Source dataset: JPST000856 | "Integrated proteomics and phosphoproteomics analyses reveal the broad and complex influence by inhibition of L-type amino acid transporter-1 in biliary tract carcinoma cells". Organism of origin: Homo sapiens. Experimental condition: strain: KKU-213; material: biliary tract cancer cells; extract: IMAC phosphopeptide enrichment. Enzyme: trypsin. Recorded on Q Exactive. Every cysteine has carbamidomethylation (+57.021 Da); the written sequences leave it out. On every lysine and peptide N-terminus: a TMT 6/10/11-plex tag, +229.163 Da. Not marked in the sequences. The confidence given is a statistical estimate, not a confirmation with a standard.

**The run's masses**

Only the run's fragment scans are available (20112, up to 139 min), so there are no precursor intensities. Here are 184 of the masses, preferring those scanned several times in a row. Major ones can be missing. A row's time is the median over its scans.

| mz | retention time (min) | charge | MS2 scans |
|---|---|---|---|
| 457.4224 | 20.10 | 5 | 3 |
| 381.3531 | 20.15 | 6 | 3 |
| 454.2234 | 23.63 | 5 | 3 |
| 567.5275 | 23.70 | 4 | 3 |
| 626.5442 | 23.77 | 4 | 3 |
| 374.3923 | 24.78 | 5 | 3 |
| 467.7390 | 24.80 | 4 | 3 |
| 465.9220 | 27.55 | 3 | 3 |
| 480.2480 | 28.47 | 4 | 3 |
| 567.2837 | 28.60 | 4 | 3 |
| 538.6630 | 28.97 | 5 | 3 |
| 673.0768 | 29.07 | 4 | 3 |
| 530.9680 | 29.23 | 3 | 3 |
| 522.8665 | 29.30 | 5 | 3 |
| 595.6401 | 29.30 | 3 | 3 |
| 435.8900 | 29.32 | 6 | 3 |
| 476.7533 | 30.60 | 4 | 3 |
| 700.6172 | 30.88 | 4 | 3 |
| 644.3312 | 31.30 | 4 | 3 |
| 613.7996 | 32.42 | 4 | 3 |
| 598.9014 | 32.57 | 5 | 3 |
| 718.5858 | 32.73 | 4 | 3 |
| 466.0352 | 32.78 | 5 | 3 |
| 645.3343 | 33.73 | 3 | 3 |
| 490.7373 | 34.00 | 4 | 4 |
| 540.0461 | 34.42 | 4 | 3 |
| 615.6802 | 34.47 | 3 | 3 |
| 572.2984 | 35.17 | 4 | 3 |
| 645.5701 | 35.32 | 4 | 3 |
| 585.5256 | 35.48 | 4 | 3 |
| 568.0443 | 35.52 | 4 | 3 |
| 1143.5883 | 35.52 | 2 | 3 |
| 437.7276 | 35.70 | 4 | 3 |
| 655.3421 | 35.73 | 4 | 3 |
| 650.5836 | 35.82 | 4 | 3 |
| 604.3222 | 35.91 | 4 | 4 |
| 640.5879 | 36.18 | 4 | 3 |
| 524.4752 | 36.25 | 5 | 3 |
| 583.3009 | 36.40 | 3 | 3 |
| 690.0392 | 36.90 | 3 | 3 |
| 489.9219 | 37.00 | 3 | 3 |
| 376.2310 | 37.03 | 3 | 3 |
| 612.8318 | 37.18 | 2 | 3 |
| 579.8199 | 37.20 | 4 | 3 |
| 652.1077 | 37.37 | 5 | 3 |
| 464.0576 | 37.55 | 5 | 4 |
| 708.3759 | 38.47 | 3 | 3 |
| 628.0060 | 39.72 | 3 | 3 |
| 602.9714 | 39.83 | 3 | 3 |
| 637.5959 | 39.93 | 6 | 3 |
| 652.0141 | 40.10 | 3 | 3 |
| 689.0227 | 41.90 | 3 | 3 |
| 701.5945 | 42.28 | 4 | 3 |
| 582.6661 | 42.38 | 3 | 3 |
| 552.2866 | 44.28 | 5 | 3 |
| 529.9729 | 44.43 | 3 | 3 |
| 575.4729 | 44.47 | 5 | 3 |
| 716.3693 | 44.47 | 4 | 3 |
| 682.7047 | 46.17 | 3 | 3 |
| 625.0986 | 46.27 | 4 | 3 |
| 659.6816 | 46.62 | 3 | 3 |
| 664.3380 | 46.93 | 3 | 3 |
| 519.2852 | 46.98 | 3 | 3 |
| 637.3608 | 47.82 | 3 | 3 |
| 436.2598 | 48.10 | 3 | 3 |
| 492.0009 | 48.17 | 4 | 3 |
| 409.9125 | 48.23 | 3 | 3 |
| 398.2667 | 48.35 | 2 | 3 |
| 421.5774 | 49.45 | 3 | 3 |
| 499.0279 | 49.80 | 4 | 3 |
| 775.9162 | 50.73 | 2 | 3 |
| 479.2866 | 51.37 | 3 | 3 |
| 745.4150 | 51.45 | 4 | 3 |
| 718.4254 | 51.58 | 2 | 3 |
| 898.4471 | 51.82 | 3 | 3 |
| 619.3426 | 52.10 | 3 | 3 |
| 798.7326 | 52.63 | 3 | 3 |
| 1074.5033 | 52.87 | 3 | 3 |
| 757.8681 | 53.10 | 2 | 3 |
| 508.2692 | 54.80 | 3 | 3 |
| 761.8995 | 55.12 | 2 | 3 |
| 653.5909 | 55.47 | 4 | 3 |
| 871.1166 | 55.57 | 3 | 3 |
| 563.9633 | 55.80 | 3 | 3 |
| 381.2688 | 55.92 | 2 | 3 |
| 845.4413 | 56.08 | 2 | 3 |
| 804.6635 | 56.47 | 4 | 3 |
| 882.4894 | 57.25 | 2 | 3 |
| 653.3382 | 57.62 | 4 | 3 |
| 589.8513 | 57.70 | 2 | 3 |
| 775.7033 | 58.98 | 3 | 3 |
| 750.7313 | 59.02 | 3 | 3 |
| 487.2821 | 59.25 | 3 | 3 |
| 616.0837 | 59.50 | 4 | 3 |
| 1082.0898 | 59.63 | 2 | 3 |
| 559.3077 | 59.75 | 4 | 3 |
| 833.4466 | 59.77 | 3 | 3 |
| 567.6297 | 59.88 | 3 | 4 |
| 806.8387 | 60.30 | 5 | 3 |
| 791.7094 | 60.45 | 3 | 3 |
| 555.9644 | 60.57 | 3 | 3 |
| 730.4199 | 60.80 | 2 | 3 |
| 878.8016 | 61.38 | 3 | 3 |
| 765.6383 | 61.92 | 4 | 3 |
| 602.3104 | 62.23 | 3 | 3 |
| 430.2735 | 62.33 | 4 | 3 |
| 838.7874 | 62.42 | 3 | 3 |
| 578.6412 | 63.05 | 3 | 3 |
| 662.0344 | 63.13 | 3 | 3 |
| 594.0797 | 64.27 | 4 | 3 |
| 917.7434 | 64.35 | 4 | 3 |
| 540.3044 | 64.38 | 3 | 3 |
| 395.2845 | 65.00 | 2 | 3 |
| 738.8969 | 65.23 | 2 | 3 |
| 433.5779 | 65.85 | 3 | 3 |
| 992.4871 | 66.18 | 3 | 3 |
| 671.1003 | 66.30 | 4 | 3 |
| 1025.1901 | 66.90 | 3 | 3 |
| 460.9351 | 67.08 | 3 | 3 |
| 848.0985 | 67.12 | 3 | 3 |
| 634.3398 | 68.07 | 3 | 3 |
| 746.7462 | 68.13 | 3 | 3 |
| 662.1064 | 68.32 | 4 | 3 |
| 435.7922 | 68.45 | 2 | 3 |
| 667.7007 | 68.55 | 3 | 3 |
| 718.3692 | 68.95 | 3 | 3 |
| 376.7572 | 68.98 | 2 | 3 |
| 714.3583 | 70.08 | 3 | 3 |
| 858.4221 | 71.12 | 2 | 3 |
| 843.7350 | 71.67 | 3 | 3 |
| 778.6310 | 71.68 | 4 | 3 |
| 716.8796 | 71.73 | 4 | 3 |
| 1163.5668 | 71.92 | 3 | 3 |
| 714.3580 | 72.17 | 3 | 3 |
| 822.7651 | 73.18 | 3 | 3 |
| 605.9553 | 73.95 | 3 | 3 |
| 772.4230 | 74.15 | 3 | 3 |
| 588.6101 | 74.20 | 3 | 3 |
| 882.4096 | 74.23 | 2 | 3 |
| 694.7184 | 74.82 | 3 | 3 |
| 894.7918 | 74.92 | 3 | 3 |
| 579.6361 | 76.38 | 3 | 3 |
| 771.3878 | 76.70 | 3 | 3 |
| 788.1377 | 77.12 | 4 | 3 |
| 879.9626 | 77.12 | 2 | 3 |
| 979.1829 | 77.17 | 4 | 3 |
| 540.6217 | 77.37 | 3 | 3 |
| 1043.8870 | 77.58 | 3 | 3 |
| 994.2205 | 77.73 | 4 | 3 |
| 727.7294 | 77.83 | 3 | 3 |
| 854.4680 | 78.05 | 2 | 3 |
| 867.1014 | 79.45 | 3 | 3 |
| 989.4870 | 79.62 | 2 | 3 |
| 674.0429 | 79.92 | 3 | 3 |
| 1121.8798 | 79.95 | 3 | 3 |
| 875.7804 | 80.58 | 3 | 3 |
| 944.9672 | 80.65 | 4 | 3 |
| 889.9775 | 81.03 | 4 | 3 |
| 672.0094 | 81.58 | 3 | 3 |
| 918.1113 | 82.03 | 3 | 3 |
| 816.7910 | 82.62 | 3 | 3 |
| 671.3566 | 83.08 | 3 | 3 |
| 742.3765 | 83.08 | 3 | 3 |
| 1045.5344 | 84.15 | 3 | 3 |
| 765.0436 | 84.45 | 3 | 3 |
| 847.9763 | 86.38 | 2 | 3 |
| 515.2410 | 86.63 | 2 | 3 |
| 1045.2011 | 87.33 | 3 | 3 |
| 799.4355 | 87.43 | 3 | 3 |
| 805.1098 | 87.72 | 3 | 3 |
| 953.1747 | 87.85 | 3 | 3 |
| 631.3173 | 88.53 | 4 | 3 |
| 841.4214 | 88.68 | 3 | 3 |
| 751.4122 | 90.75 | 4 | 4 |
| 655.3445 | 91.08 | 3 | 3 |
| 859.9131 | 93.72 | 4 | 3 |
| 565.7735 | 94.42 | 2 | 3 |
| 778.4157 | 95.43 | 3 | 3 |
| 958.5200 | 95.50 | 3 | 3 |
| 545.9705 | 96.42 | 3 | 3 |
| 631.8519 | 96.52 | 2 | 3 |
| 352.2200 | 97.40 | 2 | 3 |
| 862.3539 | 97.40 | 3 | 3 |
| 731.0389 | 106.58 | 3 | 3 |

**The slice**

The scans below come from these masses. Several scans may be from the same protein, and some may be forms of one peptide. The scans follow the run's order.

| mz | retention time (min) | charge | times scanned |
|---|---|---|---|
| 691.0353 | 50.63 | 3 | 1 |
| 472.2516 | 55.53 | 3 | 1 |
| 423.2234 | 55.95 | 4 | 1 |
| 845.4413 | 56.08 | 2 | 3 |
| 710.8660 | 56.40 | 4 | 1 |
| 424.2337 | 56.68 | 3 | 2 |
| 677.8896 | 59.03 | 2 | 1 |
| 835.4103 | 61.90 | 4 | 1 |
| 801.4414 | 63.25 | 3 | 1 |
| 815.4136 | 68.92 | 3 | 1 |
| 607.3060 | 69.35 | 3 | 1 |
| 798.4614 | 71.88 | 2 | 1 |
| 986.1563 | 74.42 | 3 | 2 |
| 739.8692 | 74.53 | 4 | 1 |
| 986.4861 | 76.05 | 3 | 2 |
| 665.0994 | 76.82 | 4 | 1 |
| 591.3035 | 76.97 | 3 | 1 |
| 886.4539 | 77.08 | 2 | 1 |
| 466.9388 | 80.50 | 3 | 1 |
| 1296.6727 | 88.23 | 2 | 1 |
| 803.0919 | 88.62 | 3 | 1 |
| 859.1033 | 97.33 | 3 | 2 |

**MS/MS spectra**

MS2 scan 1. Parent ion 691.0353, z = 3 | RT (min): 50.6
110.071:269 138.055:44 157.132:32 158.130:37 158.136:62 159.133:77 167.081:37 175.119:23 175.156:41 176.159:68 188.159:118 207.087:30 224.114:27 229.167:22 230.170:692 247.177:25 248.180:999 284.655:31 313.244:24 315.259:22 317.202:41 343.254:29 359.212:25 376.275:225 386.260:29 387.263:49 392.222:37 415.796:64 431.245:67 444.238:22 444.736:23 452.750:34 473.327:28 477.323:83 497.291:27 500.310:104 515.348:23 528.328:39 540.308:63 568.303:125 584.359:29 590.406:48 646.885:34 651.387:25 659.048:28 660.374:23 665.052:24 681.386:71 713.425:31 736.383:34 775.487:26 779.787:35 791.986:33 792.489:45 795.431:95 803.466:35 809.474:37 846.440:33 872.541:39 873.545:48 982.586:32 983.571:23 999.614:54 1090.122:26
Top hit: SNHLNHVS[Phospho]PGQLTK picked at isotope +1
Est. probability: 99%
Source protein: Cyclin-Y-like protein 1 (CCNYL1, Q8N7R7)
Annotation: 110.071: H immonium, 230.170: tag ion, 284.655: b3^2, 317.202: b1, 376.275: y1, 431.245: b2, 477.323: y2, 540.308: a3, 568.303: b3, 590.406: y3, 681.386: b4, 775.487: y5, 795.431: b5, 872.541: y6, 873.545: y6 iso1

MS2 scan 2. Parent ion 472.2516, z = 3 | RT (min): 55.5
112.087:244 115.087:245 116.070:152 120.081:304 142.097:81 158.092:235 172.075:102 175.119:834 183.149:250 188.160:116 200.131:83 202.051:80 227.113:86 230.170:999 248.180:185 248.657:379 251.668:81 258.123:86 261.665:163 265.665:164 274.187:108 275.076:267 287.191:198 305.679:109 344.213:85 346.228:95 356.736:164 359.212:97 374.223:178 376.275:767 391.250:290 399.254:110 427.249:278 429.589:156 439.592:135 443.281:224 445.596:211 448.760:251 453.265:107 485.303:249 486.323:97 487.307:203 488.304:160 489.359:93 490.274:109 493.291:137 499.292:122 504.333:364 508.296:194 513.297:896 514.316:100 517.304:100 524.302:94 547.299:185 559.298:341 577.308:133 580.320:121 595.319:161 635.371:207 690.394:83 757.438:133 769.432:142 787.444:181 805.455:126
Top hit: GSRPLSS[Phospho]FVR
Est. probability: 50%
Other candidates: GSRPLS[Phospho]SFVR - 45%
Same sequence; the site is what is uncertain.
Source protein: Nuclear envelope pore membrane protein POM 121 (POM121, Q96HA1)
Annotation (first sequence): 112.087: R-NH3 immonium, 120.081: F immonium, 158.092: y1-NH3, 175.119: y1, 230.170: tag ion, 265.665: b3^2, 274.187: y2, 287.191: b1, 305.679: b4-NH3^2, 346.228: a2, 374.223: b2, 439.592: p-H3PO4^3, 448.760: b7-H3PO4^2, 490.274: y4-H3PO4, 513.297: b3-NH3, 577.308: y5-H3PO4, 690.394: y6-H3PO4, 787.444: y7-H3PO4

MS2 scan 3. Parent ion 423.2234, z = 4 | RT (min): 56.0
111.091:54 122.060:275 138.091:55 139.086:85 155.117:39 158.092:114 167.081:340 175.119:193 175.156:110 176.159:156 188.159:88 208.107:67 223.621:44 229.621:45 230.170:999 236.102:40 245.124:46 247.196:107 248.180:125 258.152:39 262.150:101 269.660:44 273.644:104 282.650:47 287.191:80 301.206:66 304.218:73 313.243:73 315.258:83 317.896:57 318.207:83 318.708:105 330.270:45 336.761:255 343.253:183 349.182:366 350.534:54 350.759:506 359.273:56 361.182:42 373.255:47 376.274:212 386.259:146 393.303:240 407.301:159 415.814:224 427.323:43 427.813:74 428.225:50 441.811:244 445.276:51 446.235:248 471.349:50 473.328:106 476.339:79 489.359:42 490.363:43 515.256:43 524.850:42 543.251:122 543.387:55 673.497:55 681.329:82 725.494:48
Top hit: LKLS[Phospho]PS[Phospho]PSSR
Est. probability: 99%
Source protein: Lamin-B2 (LMNB2, Q03252) (or a close relative)
Annotation: 158.092: y1-NH3, 175.119: y1, 223.621: y4^2, 230.170: tag ion, 245.124: y2-NH3, 262.150: y2, 315.258: a1, 343.253: b1, 349.182: y3, 350.759: b2^2, 407.301: b3^2, 428.225: y4-H2O, 441.811: b4-H3PO4^2, 446.235: y4, 515.256: y5-H3PO4

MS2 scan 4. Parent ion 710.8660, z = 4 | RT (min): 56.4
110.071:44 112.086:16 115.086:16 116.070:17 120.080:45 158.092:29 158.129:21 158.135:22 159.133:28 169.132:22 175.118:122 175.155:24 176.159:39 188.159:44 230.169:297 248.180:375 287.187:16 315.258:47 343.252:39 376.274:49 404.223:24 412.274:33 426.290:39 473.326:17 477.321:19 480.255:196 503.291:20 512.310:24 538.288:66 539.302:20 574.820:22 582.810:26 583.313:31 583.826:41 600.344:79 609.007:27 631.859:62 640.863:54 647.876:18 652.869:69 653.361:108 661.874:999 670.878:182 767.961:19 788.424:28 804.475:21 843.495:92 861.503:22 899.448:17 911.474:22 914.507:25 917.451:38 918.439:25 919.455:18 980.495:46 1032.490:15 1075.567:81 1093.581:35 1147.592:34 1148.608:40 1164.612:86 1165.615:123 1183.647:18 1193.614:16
Top hit: RTNPPGGKGS[Phospho]GIFDESTPVQTR picked at isotope +1
Est. probability: 65%
Other candidates: RT[Phospho]NPPGGKGSGIFDESTPVQTR picked at isotope +1 - 15%; RTN[Deamidated]PPGGKGS[Phospho]GIFDESTPVQTR - 5%
Source protein: Jupiter microtubule associated homolog 2 (JPT2, Q9H910)
Annotation (first sequence): 112.086: R-NH3 immonium, 120.080: F immonium, 158.092: y1-NH3, 175.118: y1, 230.169: tag ion, 404.223: y3, 503.291: y4, 583.313: y5-NH3, 600.344: y5, 788.424: y7, 899.448: y8-H2O, 1032.490: y9

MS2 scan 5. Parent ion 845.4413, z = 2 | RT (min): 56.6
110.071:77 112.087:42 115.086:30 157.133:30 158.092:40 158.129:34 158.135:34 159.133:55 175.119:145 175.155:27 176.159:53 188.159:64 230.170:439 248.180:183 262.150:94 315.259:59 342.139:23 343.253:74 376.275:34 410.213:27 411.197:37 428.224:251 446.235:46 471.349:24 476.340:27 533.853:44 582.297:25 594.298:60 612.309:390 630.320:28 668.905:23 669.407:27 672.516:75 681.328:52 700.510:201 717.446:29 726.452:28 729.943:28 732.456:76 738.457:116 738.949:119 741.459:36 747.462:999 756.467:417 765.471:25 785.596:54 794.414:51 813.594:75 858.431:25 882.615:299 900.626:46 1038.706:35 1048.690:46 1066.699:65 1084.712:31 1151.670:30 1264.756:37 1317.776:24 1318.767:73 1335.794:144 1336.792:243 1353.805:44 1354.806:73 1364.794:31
Same neutral mass as scan 3, at another charge. A modification may sit on another residue here, which would move the fragments between the two sites. Shared peaks include that scan's b1, y1 and y2.
Top hit: LKLS[Phospho]PSPS[Phospho]SR
Est. probability: 55%
Other candidates: LKLSPS[Phospho]PS[Phospho]SR - 25%; LKLS[Phospho]PS[Phospho]PSSR - 15%
Same sequence; the site is what is uncertain.
Source protein: Lamin-B2 (LMNB2, Q03252) (or a close relative)
Annotation (first sequence): 112.087: R-NH3 immonium, 158.092: y1-NH3, 175.119: y1, 230.170: tag ion, 262.150: y2, 315.259: a1, 343.253: b1, 428.224: y4-H3PO4, 533.853: b6-H3PO4^2, 612.309: y6-H3PO4, 672.516: a2, 700.510: b2, 785.596: a3, 813.594: b3, 882.615: b4-H3PO4, 1066.699: b6-H3PO4

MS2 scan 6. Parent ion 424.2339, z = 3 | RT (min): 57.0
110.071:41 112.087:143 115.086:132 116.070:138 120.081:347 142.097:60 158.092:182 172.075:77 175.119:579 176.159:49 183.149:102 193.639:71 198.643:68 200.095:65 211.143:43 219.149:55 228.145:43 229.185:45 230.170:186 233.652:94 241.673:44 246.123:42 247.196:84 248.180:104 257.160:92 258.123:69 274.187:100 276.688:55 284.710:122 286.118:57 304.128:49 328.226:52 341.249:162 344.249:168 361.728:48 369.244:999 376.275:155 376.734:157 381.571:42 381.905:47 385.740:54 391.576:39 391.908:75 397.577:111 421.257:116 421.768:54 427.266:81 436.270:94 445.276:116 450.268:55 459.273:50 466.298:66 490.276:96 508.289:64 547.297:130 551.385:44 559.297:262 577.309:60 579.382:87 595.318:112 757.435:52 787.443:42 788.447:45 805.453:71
Top hit: RPLS[Phospho]SFVR
Est. probability: 60%
Other candidates: RPLSS[Phospho]FVR - 40%
Same sequence; the site is what is uncertain.
Source protein: Nuclear envelope pore membrane protein POM 121 (POM121, Q96HA1)
Annotation (first sequence): 112.087: R-NH3 immonium, 120.081: F immonium, 158.092: y1-NH3, 175.119: y1, 193.639: b1^2, 230.170: tag ion, 233.652: b2-NH3^2, 257.160: y2-NH3, 274.187: y2, 376.734: b5-H3PO4^2, 391.576: p-H3PO4^3, 421.257: y3, 450.268: b6-H3PO4^2, 466.298: b2-NH3, 490.276: y4-H2O, 508.289: y4, 577.309: y5-H3PO4, 579.382: b3-NH3, 787.443: y7-H3PO4

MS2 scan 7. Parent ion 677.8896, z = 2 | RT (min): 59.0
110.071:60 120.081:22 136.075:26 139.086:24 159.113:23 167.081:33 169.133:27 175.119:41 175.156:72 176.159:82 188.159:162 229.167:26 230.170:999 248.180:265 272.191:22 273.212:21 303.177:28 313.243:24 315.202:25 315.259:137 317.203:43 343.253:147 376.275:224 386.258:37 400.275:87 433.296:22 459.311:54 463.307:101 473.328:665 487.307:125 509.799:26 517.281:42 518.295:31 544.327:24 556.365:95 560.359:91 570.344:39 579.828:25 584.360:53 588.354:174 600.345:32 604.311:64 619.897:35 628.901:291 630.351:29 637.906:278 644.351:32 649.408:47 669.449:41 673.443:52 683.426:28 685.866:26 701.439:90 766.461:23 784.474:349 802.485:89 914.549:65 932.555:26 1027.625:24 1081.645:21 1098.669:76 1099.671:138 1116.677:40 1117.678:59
Top hit: LGSTLT[Phospho]PK
Est. probability: 99%
Source protein: Transforming acidic coiled-coil-containing protein 1 (TACC1, O75410)
Annotation: 230.170: tag ion, 315.259: a1, 343.253: b1, 376.275: y1, 400.275: b2, 459.311: a3, 473.328: y2, 487.307: b3, 556.365: y3-H3PO4, 560.359: a4, 570.344: b4-H2O, 588.354: b4, 628.901: p-H3PO4^2, 669.449: y4-H3PO4, 673.443: a5, 683.426: b5-H2O, 701.439: b5, 784.474: b6-H3PO4, 914.549: y7-H3PO4

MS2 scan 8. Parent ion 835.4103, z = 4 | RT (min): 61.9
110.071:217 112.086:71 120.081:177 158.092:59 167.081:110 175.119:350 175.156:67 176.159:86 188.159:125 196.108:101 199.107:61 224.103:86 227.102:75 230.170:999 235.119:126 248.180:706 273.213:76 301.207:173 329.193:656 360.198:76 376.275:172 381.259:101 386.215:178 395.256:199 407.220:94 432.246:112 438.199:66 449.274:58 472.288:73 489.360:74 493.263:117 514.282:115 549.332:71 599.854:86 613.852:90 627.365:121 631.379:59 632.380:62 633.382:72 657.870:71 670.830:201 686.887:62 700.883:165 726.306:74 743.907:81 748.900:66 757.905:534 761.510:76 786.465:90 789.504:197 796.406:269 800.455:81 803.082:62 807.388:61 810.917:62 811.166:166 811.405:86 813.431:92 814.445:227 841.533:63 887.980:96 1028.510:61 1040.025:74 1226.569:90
Top hit: AMKPPGGESSNLFGS[Phospho]PEEATPSSRPNR
Est. probability: 98%
Source protein: Jupiter microtubule associated homolog 2 (JPT2, Q9H910)
Annotation: 112.086: R-NH3 immonium, 120.081: F immonium, 158.092: y1-NH3, 175.119: y1, 199.107: int. TP, 227.102: int. PE, 230.170: tag ion, 273.213: a1, 301.207: b1, 386.215: y3, 395.256: b3^2, 407.220: y7^2, 432.246: b2, 438.199: int. PPGGE, 493.263: y9^2, 549.332: b7^2, 613.852: b8^2, 670.830: y12^2, 700.883: b10^2, 748.900: b11-H2O^2, 757.905: b11^2, 761.510: a3, 789.504: b3, 796.406: y7-NH3, 807.388: y15-H3PO4^2, 810.917: p-H3PO4^4, 811.166: p-H3PO4^4 iso1, 813.431: y7, 814.445: b12^2, 887.980: b13^2, 1226.569: y11-NH3

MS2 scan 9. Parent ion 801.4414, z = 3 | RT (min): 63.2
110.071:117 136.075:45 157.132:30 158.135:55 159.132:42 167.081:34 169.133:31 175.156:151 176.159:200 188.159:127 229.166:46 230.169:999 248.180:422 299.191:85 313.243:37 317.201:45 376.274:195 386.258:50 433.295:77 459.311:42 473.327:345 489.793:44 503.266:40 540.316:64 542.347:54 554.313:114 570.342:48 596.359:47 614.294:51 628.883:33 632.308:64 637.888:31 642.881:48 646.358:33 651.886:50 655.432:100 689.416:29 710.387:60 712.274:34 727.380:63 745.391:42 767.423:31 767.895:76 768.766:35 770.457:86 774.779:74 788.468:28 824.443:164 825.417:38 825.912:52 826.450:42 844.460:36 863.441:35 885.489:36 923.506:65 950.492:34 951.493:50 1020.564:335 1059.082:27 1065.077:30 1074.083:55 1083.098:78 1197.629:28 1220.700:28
Top hit: SGEELVT[Phospho]KPVGGNYGK
Est. probability: 99%
Source protein: Eukaryotic translation initiation factor 3 subunit C-like protein (EIF3CL, B5ME19) (or a close relative)
Annotation: 136.075: Y immonium, 230.169: tag ion, 317.201: b1, 376.274: y1, 433.295: y2, 503.266: b3, 596.359: y3, 614.294: b4-H2O, 632.308: b4, 642.881: b8-H3PO4^2, 689.416: y9^2, 727.380: b5-H2O, 745.391: b5, 767.423: y5, 824.443: y6, 826.450: b6-H2O, 844.460: b6, 923.506: y7, 1020.564: y8

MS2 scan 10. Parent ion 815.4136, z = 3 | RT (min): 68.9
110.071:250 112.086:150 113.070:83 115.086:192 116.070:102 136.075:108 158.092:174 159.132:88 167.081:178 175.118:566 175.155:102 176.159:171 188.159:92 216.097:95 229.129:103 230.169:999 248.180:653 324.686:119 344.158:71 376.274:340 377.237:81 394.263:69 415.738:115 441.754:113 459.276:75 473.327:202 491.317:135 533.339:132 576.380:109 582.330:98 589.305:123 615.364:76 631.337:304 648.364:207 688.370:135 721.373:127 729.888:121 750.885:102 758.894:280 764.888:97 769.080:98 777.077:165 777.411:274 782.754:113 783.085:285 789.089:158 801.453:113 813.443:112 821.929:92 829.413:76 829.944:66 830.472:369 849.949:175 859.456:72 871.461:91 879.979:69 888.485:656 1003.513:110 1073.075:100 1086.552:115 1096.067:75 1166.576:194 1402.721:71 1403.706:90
Top hit: FRDLS[Phospho]PPRYDSLVQSQAR
Est. probability: 99%
Source protein: CDK5 regulatory subunit-associated protein 2 (CDK5RAP2, Q96SN8)
Annotation: 112.086: R-NH3 immonium, 136.075: Y immonium, 158.092: y1-NH3, 175.118: y1, 216.097: int. QS, 229.129: y2-NH3, 230.169: tag ion, 324.686: b3^2, 344.158: int. QSQ, 377.237: b1, 415.738: b5-H3PO4^2, 533.339: b2, 589.305: y5, 631.337: b3-NH3, 648.364: b3, 688.370: y6, 729.888: b10-H3PO4^2, 758.894: y13^2, 782.754: p-H3PO4^3, 783.085: p-H3PO4^3 iso1, 801.453: y7, 829.944: b12-H3PO4^2, 830.472: b5-H3PO4, 849.949: y15-H3PO4^2, 871.461: y8-NH3, 888.485: y8, 1003.513: y9, 1166.576: y10

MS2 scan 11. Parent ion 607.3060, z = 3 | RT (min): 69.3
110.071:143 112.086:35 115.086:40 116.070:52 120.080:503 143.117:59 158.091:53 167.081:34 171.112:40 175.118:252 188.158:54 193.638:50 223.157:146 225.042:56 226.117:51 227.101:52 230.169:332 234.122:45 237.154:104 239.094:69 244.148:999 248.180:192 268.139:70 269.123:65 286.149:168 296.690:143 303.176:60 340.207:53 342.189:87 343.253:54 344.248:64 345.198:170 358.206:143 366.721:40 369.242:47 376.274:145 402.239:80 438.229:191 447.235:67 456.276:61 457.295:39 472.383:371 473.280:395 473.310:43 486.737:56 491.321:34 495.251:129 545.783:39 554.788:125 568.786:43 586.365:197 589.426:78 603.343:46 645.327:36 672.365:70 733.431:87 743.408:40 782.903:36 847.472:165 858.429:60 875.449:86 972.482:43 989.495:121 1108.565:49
Top hit: RSFS[Phospho]ADNFIGIQR
Est. probability: 99%
Source protein: Cyclin-Y-like protein 1 (CCNYL1, Q8N7R7)
Annotation: 112.086: R-NH3 immonium, 120.080: F immonium, 158.091: y1-NH3, 175.118: y1, 193.638: b1^2, 230.169: tag ion, 237.154: b2^2, 286.149: y2-NH3, 303.176: y2, 345.198: b4-H3PO4^2, 438.229: b6-H3PO4^2, 456.276: b2-NH3, 473.280: y4, 495.251: b7-H3PO4^2, 568.786: b8-H3PO4^2, 586.365: y5, 603.343: b3-NH3, 733.431: y6, 847.472: y7, 875.449: b6-H3PO4, 989.495: b7-H3PO4

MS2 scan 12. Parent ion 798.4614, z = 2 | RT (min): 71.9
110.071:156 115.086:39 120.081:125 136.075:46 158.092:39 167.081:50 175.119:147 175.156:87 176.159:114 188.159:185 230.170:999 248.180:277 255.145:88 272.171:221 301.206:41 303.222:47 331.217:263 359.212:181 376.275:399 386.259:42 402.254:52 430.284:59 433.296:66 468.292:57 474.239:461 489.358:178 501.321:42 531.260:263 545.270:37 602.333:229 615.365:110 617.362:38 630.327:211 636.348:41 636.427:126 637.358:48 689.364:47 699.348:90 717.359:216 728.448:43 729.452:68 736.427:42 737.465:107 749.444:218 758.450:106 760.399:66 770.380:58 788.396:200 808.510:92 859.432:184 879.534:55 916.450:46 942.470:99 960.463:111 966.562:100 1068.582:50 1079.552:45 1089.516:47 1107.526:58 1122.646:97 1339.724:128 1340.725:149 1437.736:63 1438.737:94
Top hit: EDGVSAATFLK
Est. probability: 99%
Source protein: Eukaryotic translation initiation factor 3 subunit C-like protein (EIF3CL, B5ME19) (or a close relative)
Annotation: 120.081: F immonium, 230.170: tag ion, 331.217: a1, 359.212: b1, 376.275: y1, 474.239: b2, 489.358: y2, 531.260: b3, 602.333: a4, 630.327: b4, 636.427: y3, 689.364: a5, 699.348: b5-H2O, 717.359: b5, 760.399: a6, 770.380: b6-H2O, 788.396: b6, 808.510: y5, 859.432: b7, 942.470: b8-H2O

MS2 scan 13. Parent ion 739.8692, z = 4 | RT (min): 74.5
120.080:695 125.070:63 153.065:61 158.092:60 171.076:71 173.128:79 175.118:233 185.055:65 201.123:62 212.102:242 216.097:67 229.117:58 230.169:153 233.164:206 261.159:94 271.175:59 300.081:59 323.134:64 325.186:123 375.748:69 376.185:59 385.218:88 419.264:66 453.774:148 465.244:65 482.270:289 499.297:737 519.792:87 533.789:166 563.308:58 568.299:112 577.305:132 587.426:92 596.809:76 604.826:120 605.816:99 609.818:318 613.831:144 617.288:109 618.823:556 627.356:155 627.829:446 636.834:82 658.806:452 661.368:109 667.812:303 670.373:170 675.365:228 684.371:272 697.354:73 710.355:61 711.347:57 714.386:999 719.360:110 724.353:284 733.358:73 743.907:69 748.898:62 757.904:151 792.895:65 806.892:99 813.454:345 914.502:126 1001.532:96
Top hit: KYSS[Phospho]CSTIFLDDSTVSQPNLR
Est. probability: 80%
Other candidates: KYS[Phospho]SCSTIFLDDSTVSQPNLR - 15%
Same sequence; the site is what is uncertain.
Source protein: Cyclin-Y-like protein 1 (CCNYL1, Q8N7R7)
Annotation (first sequence): 120.080: F immonium, 158.092: y1-NH3, 173.128: int. TV-CO, 175.118: y1, 201.123: int. TV, 212.102: int. PN, 216.097: int. SQ, 229.117: int. LD, 230.169: tag ion, 233.164: int. IF-CO, 261.159: int. IF, 271.175: y2-NH3, 325.186: int. PNL, 375.748: b2^2, 376.185: int. FLD, 385.218: y3-NH3, 419.264: b3^2, 453.774: b4-H3PO4^2, 482.270: y4-NH3, 499.297: y4, 533.789: b5-H3PO4^2, 577.305: b6-H3PO4^2, 587.426: b1, 617.288: b6-H2O^2, 627.356: y5, 627.829: b7-H3PO4^2, 667.812: b7-H2O^2, 684.371: b8-H3PO4^2, 697.354: y6-NH3, 714.386: y6, 724.353: b8-H2O^2, 733.358: b8^2, 757.904: b9-H3PO4^2, 806.892: b9^2, 813.454: y7, 914.502: y8, 1001.532: y9

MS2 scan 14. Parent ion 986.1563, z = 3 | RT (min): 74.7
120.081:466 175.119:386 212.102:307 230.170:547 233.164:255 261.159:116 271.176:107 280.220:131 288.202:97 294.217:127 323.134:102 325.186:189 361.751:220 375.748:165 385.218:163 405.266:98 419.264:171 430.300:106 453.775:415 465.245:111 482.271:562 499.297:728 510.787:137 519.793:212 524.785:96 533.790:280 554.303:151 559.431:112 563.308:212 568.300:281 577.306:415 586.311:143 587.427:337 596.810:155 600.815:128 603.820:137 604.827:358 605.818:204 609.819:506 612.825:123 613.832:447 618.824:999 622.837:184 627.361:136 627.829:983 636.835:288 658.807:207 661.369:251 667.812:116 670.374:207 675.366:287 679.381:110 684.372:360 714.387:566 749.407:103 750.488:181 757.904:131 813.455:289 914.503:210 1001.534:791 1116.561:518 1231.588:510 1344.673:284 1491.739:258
Top hit: KYSS[Phospho]CSTIFLDDSTVSQPNLR
Est. probability: 90%
Source protein: Cyclin-Y-like protein 1 (CCNYL1, Q8N7R7)
Annotation: 120.081: F immonium, 175.119: y1, 212.102: int. PN, 230.170: tag ion, 233.164: int. IF-CO, 261.159: int. IF, 271.176: y2-NH3, 288.202: y2, 294.217: b1^2, 325.186: int. PNL, 375.748: b2^2, 385.218: y3-NH3, 419.264: b3^2, 453.775: b4-H3PO4^2, 482.271: y4-NH3, 499.297: y4, 533.790: b5-H3PO4^2, 559.431: a1, 577.306: b6-H3PO4^2, 587.427: b1, 627.361: y5, 627.829: b7-H3PO4^2, 667.812: b7-H2O^2, 684.372: b8-H3PO4^2, 714.387: y6, 750.488: b2, 757.904: b9-H3PO4^2, 813.455: y7, 914.503: y8, 1001.534: y9, 1116.561: y10, 1231.588: y11, 1344.673: y12, 1491.739: y13

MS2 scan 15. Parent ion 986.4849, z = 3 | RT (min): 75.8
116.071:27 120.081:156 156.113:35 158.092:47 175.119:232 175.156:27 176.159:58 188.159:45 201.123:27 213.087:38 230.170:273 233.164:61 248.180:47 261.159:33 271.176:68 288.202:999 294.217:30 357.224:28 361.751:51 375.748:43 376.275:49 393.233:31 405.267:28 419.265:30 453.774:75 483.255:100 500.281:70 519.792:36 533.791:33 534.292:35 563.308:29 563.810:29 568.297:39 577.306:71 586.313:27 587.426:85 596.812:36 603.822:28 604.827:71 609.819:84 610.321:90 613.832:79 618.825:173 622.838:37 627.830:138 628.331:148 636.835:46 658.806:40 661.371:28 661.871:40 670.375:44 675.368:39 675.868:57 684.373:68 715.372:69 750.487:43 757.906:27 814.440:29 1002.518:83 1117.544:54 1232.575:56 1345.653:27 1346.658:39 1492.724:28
Top hit: KYSSCSTIFLDDS[Phospho]TVSQPN[Deamidated]LR
Est. probability: 35%
Source protein: Cyclin-Y-like protein 1 (CCNYL1, Q8N7R7), if the peptide is right
Annotation: 120.081: F immonium, 158.092: y1-NH3, 175.119: y1, 201.123: int. TV, 213.087: int. PN[Deamidated], 230.170: tag ion, 233.164: int. IF-CO, 261.159: int. IF, 271.176: y2-NH3, 288.202: y2, 294.217: b1^2, 375.748: b2^2, 419.265: b3^2, 453.774: b4-H2O^2, 483.255: y4-NH3, 500.281: y4, 533.791: b5-H2O^2, 534.292: b5-H2O^2 iso1, 577.306: b6-H2O^2, 586.313: b6^2, 587.426: b1, 627.830: b7-H2O^2, 628.331: b7-H2O^2 iso1, 636.835: b7^2, 684.373: b8-H2O^2, 715.372: y6, 750.487: b2, 757.906: b9-H2O^2, 814.440: y7

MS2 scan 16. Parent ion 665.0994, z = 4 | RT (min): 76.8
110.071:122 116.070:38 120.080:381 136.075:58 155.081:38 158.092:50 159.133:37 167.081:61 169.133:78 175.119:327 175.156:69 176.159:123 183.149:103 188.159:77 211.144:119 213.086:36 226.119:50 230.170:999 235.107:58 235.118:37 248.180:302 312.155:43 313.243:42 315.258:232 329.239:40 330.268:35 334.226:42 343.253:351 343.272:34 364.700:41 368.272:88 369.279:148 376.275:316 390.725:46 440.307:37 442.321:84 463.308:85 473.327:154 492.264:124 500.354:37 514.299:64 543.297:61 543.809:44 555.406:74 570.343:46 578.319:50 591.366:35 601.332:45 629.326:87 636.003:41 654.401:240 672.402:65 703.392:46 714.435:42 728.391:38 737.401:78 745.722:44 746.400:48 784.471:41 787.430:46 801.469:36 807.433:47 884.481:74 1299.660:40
Top hit: LPVDFERS[Phospho]FQEEKPLER
Est. probability: 95%
Source protein: Centrosome-associated protein ALMS1 (ALMS1, Q8TCU4)
Annotation: 120.080: F immonium, 158.092: y1-NH3, 175.119: y1, 230.170: tag ion, 312.155: int. PVD, 315.258: a1, 343.253: b1, 440.307: b2, 514.299: y4, 543.809: b7^2, 578.319: b8-H3PO4^2, 654.401: b4, 737.401: y10-H3PO4^2, 801.469: b5

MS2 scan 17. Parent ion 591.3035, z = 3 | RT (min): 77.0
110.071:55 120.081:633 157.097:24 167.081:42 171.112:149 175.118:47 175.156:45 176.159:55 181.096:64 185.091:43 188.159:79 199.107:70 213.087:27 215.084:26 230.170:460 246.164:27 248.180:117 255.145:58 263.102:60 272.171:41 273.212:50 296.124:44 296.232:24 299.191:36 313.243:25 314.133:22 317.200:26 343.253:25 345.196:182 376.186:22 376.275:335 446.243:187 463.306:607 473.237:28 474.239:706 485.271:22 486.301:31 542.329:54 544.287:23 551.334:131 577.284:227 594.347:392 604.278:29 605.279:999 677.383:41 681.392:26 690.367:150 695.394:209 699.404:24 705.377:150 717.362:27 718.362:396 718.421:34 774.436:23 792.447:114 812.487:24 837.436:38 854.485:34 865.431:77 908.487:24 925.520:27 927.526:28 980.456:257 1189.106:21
Top hit: DEMIFDPTMSK
Est. probability: 99%
Source protein: Eukaryotic translation initiation factor 2 subunit 2 (EIF2S2, P20042)
Annotation: 120.081: F immonium, 171.112: int. PT-CO, 181.096: int. PT-H2O, 185.091: int. DP-CO, 199.107: int. PT, 213.087: int. DP, 230.170: tag ion, 263.102: int. FD, 296.124: int. DPT-H2O, 314.133: int. DPT, 317.200: a1, 345.196: b1, 376.186: int. IFD, 376.275: y1, 446.243: a2, 463.306: y2, 473.237: int. IFDP, 474.239: b2, 577.284: a3, 594.347: y3, 605.279: b3, 677.383: y4-H2O, 690.367: a4, 695.394: y4, 718.362: b4, 774.436: y5-H2O, 792.447: y5, 837.436: a5, 865.431: b5, 980.456: b6

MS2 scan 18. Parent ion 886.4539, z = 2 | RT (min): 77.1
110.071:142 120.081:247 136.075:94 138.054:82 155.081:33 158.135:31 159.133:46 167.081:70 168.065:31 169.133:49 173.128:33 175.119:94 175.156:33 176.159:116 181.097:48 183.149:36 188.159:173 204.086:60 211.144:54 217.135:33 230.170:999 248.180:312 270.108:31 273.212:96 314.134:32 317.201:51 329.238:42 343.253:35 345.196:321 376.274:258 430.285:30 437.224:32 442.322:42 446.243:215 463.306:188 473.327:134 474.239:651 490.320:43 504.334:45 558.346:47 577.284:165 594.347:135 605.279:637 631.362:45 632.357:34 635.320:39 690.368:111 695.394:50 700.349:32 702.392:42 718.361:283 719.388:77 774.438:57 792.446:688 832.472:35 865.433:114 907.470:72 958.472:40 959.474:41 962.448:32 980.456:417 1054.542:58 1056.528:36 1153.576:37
The same neutral mass as scan 17, in a different charge state and at about the same time. The peaks in common include that scan's b4, b5, b6, y1, y2, y3, y4 and y5.
Top hit: DEMIFDPTMSK
Est. probability: 99%
Source protein: Eukaryotic translation initiation factor 2 subunit 2 (EIF2S2, P20042)
Annotation: 120.081: F immonium, 230.170: tag ion, 314.134: int. DPT, 317.201: a1, 345.196: b1, 376.274: y1, 446.243: a2, 463.306: y2, 474.239: b2, 577.284: a3, 594.347: y3, 605.279: b3, 690.368: a4, 695.394: y4, 700.349: b4-H2O, 718.361: b4, 774.438: y5-H2O, 792.446: y5, 865.433: b5, 907.470: y6, 962.448: b6-H2O, 980.456: b6, 1054.542: y7

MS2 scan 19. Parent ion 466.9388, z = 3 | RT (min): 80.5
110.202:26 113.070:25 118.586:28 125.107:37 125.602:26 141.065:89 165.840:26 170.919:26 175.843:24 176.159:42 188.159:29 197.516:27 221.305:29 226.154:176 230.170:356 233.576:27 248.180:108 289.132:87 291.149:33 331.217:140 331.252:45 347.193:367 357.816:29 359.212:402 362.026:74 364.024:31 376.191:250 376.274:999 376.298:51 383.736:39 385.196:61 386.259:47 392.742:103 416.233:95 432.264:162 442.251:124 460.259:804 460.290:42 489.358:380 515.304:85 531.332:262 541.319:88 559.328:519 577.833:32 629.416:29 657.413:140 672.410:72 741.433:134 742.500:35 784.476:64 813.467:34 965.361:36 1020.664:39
Top hit: ETVLS[Phospho]ALK
Est. probability: 99%
Source protein: Nuclear envelope pore membrane protein POM 121 (POM121, Q96HA1) (or a close relative)
Annotation: 230.170: tag ion, 331.217: a1, 359.212: b1, 376.274: y1, 432.264: a2, 442.251: b2-H2O, 460.259: b2, 489.358: y2, 531.332: a3, 541.319: b3-H2O, 559.328: b3, 629.416: y4-H3PO4, 672.410: b4, 741.433: b5-H3PO4, 742.500: y5-H3PO4

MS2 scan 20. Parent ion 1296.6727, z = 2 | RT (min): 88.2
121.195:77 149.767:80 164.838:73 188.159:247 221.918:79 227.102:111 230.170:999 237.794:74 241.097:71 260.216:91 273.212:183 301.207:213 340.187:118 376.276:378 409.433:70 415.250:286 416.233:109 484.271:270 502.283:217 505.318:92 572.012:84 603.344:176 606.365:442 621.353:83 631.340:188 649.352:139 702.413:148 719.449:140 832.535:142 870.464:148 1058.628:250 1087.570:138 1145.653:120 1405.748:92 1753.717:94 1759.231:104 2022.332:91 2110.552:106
Top hit: ANSFVGT[Phospho]AQYVSPELLTEK
Est. probability: 90%
Source protein: 3-phosphoinositide-dependent protein kinase 1 (PDPK1, O15530) (or a close relative)
Annotation: 227.102: int. PE, 230.170: tag ion, 273.212: a1, 301.207: b1, 340.187: int. PEL, 376.276: y1, 415.250: b2, 484.271: b3-H2O, 502.283: b3, 505.318: y2, 606.365: y3, 621.353: a4, 631.340: b4-H2O, 649.352: b4, 719.449: y4, 832.535: y5, 1058.628: y7, 1087.570: b9-H3PO4, 1145.653: y8

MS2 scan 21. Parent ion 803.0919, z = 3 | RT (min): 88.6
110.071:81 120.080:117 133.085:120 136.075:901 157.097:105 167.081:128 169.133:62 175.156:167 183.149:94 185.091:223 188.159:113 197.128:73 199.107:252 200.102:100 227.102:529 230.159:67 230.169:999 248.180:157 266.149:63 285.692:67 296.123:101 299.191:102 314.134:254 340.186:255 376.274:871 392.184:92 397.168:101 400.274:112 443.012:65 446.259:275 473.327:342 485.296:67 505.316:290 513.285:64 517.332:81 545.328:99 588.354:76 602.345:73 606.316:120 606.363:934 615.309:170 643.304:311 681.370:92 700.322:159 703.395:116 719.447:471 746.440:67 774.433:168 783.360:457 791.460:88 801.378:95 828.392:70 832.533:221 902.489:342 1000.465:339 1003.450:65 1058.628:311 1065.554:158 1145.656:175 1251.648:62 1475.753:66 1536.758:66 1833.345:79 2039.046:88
Relative to scan 20, this peptide measures about 185.08 Da lighter. The peaks in common include that scan's y1, y2, y3, y4, y5, y7 and y8.
Top hit: S[Phospho]FVGTAQYVSPELLTEK
Est. probability: 99%
Source protein: 3-phosphoinositide-dependent protein kinase 1 (PDPK1, O15530) (or a close relative)
Annotation: 120.080: F immonium, 136.075: Y immonium, 157.097: int. VG, 167.081: int. SP-H2O, 185.091: int. SP, 199.107: int. PE-CO, 200.102: int. AQ, 227.102: int. PE, 230.169: tag ion, 296.123: int. SPE-H2O, 314.134: int. SPE, 340.186: int. PEL, 376.274: y1, 397.168: b1, 446.259: b2-H3PO4, 505.316: y2, 545.328: b3-H3PO4, 588.354: y3-H2O, 602.345: b4-H3PO4, 606.363: y3, 615.309: a3, 643.304: b3, 700.322: b4, 703.395: b5-H3PO4, 719.447: y4, 774.433: b6-H3PO4, 783.360: b5-H2O, 801.378: b5, 832.533: y5, 902.489: b7-H3PO4, 1000.465: b7, 1058.628: y7, 1065.554: b8-H3PO4, 1145.656: y8, 1251.648: b10-H3PO4

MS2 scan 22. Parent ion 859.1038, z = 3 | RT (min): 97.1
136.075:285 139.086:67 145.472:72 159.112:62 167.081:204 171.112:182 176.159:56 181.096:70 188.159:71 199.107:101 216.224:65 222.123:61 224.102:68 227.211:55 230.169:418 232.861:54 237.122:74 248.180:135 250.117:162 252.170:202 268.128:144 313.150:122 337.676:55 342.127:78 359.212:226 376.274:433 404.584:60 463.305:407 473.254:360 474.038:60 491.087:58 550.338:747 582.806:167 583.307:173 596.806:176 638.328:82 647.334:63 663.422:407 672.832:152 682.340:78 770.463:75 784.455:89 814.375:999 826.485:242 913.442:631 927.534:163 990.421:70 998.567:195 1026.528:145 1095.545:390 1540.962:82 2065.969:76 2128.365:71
Top hit: ENPEDVLS[Phospho]PTSVATYLSSK
Est. probability: 95%
Source protein: CDK5 regulatory subunit-associated protein 2 (CDK5RAP2, Q96SN8)
Annotation: 136.075: Y immonium, 171.112: int. VA, 181.096: int. PT-H2O, 199.107: int. PT, 230.169: tag ion, 342.127: int. PED, 359.212: b1, 376.274: y1, 463.305: y2, 473.254: b2, 550.338: y3, 663.422: y4, 814.375: b5, 826.485: y5, 913.442: b6, 927.534: y6, 998.567: y7, 1026.528: b7, 1095.545: b8-H3PO4

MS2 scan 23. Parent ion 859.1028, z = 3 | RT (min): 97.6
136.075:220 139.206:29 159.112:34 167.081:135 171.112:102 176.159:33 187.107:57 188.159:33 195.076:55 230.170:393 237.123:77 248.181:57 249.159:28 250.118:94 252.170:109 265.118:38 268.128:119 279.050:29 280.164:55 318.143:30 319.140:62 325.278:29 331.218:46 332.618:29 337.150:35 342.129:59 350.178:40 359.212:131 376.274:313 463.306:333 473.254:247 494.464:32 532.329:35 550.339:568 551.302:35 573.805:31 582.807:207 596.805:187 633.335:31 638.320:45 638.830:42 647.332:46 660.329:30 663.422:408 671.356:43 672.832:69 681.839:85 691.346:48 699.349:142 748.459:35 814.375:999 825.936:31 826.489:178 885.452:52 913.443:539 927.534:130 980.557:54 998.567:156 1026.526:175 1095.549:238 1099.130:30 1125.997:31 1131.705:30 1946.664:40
Same precursor as scan 22. Shared peaks include scan 22's b7, y1, y2, y3, y4, y5, y6 and y7.
Top hit: ENPEDVLS[Phospho]PTSVATYLSSK
Est. probability: 95%
Source protein: CDK5 regulatory subunit-associated protein 2 (CDK5RAP2, Q96SN8)
Annotation: 136.075: Y immonium, 159.112: int. SV-CO, 171.112: int. VA, 187.107: int. SV, 230.170: tag ion, 237.123: int. TY-CO, 265.118: int. TY, 331.218: a1, 342.129: int. PED, 359.212: b1, 376.274: y1, 463.306: y2, 473.254: b2, 532.329: y3-H2O, 550.339: y3, 663.422: y4, 671.356: a4, 699.349: b4, 814.375: b5, 826.489: y5, 885.452: a6, 913.443: b6, 927.534: y6, 980.557: y7-H2O, 998.567: y7, 1026.526: b7, 1095.549: b8-H3PO4

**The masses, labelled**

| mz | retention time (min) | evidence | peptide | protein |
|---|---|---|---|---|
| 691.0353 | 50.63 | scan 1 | SNHLNHVS[Phospho]PGQLTK picked at isotope +1 | CCNYL1 |
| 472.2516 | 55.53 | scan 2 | GSRPLSS[Phospho]FVR (site uncertain) | POM121 |
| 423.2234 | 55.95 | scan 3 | LKLS[Phospho]PS[Phospho]PSSR | LMNB2 (or a close relative) |
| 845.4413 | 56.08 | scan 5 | LKLS[Phospho]PSPS[Phospho]SR (site uncertain) | LMNB2 (or a close relative) |
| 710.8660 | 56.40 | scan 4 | RTNPPGGKGS[Phospho]GIFDESTPVQTR picked at isotope +1 (modification uncertain) | JPT2 |
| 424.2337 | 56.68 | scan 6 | RPLS[Phospho]SFVR (site uncertain) | POM121 |
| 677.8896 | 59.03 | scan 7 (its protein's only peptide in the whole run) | LGSTLT[Phospho]PK | TACC1 (rests on one peptide) |
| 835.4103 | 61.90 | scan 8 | AMKPPGGESSNLFGS[Phospho]PEEATPSSRPNR | JPT2 |
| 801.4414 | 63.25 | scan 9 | SGEELVT[Phospho]KPVGGNYGK | EIF3CL (or a close relative) |
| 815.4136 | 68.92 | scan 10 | FRDLS[Phospho]PPRYDSLVQSQAR | CDK5RAP2 |
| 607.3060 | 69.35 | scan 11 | RSFS[Phospho]ADNFIGIQR | CCNYL1 |
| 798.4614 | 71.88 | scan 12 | EDGVSAATFLK | EIF3CL (or a close relative) |
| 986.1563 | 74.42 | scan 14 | KYSS[Phospho]CSTIFLDDSTVSQPNLR | CCNYL1 |
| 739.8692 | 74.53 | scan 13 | KYSS[Phospho]CSTIFLDDSTVSQPNLR (site uncertain) | CCNYL1 |
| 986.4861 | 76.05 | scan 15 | KYSSCSTIFLDDS[Phospho]TVSQPN[Deamidated]LR (only a guess) | CCNYL1, if the peptide is right |
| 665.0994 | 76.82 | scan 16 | LPVDFERS[Phospho]FQEEKPLER | ALMS1 |
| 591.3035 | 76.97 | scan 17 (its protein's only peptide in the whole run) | DEMIFDPTMSK | EIF2S2 (rests on one peptide) |
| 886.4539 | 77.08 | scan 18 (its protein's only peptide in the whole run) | DEMIFDPTMSK | EIF2S2 (rests on one peptide) |
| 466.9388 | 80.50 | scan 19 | ETVLS[Phospho]ALK | POM121 (or a close relative) |
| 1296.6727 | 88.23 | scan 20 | ANSFVGT[Phospho]AQYVSPELLTEK | PDPK1 (or a close relative) |
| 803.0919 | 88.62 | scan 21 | S[Phospho]FVGTAQYVSPELLTEK | PDPK1 (or a close relative) |
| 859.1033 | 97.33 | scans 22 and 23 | ENPEDVLS[Phospho]PTSVATYLSSK | CDK5RAP2 |

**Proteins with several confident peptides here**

- Scans 1, 11, 13 and 14: 3 peptides of Cyclin-Y-like protein 1 (CCNYL1, Q8N7R7). These scans cover residues 105-139 and 341-353 of its 359 residues. Scan 15 may belong here too.
- Scans 2, 6 and 19: 3 peptides of Nuclear envelope pore membrane protein POM 121 (POM121, Q96HA1). These scans cover residues 75-84 and 310-317 of its 1249 residues. 1 of the peptides could also come from a close relative.
- Scans 4 and 8: 2 peptides of Jupiter microtubule associated homolog 2 (JPT2, Q9H910). These scans cover residues 16-42 and 60-81 of its 190 residues.
- Scans 9 and 12: 2 peptides of Eukaryotic translation initiation factor 3 subunit C-like protein (EIF3CL, B5ME19). These scans cover residues 18-33 and 188-198 of its 914 residues. Each could also come from a close relative.
- Scans 10, 22 and 23: 2 peptides of CDK5 regulatory subunit-associated protein 2 (CDK5RAP2, Q96SN8). These scans cover residues 1067-1085 and 1234-1251 of its 1893 residues.
- Scans 20 and 21: 2 peptides of 3-phosphoinositide-dependent protein kinase 1 (PDPK1, O15530). These scans cover residues 239-257 of its 556 residues. Each could also come from a close relative.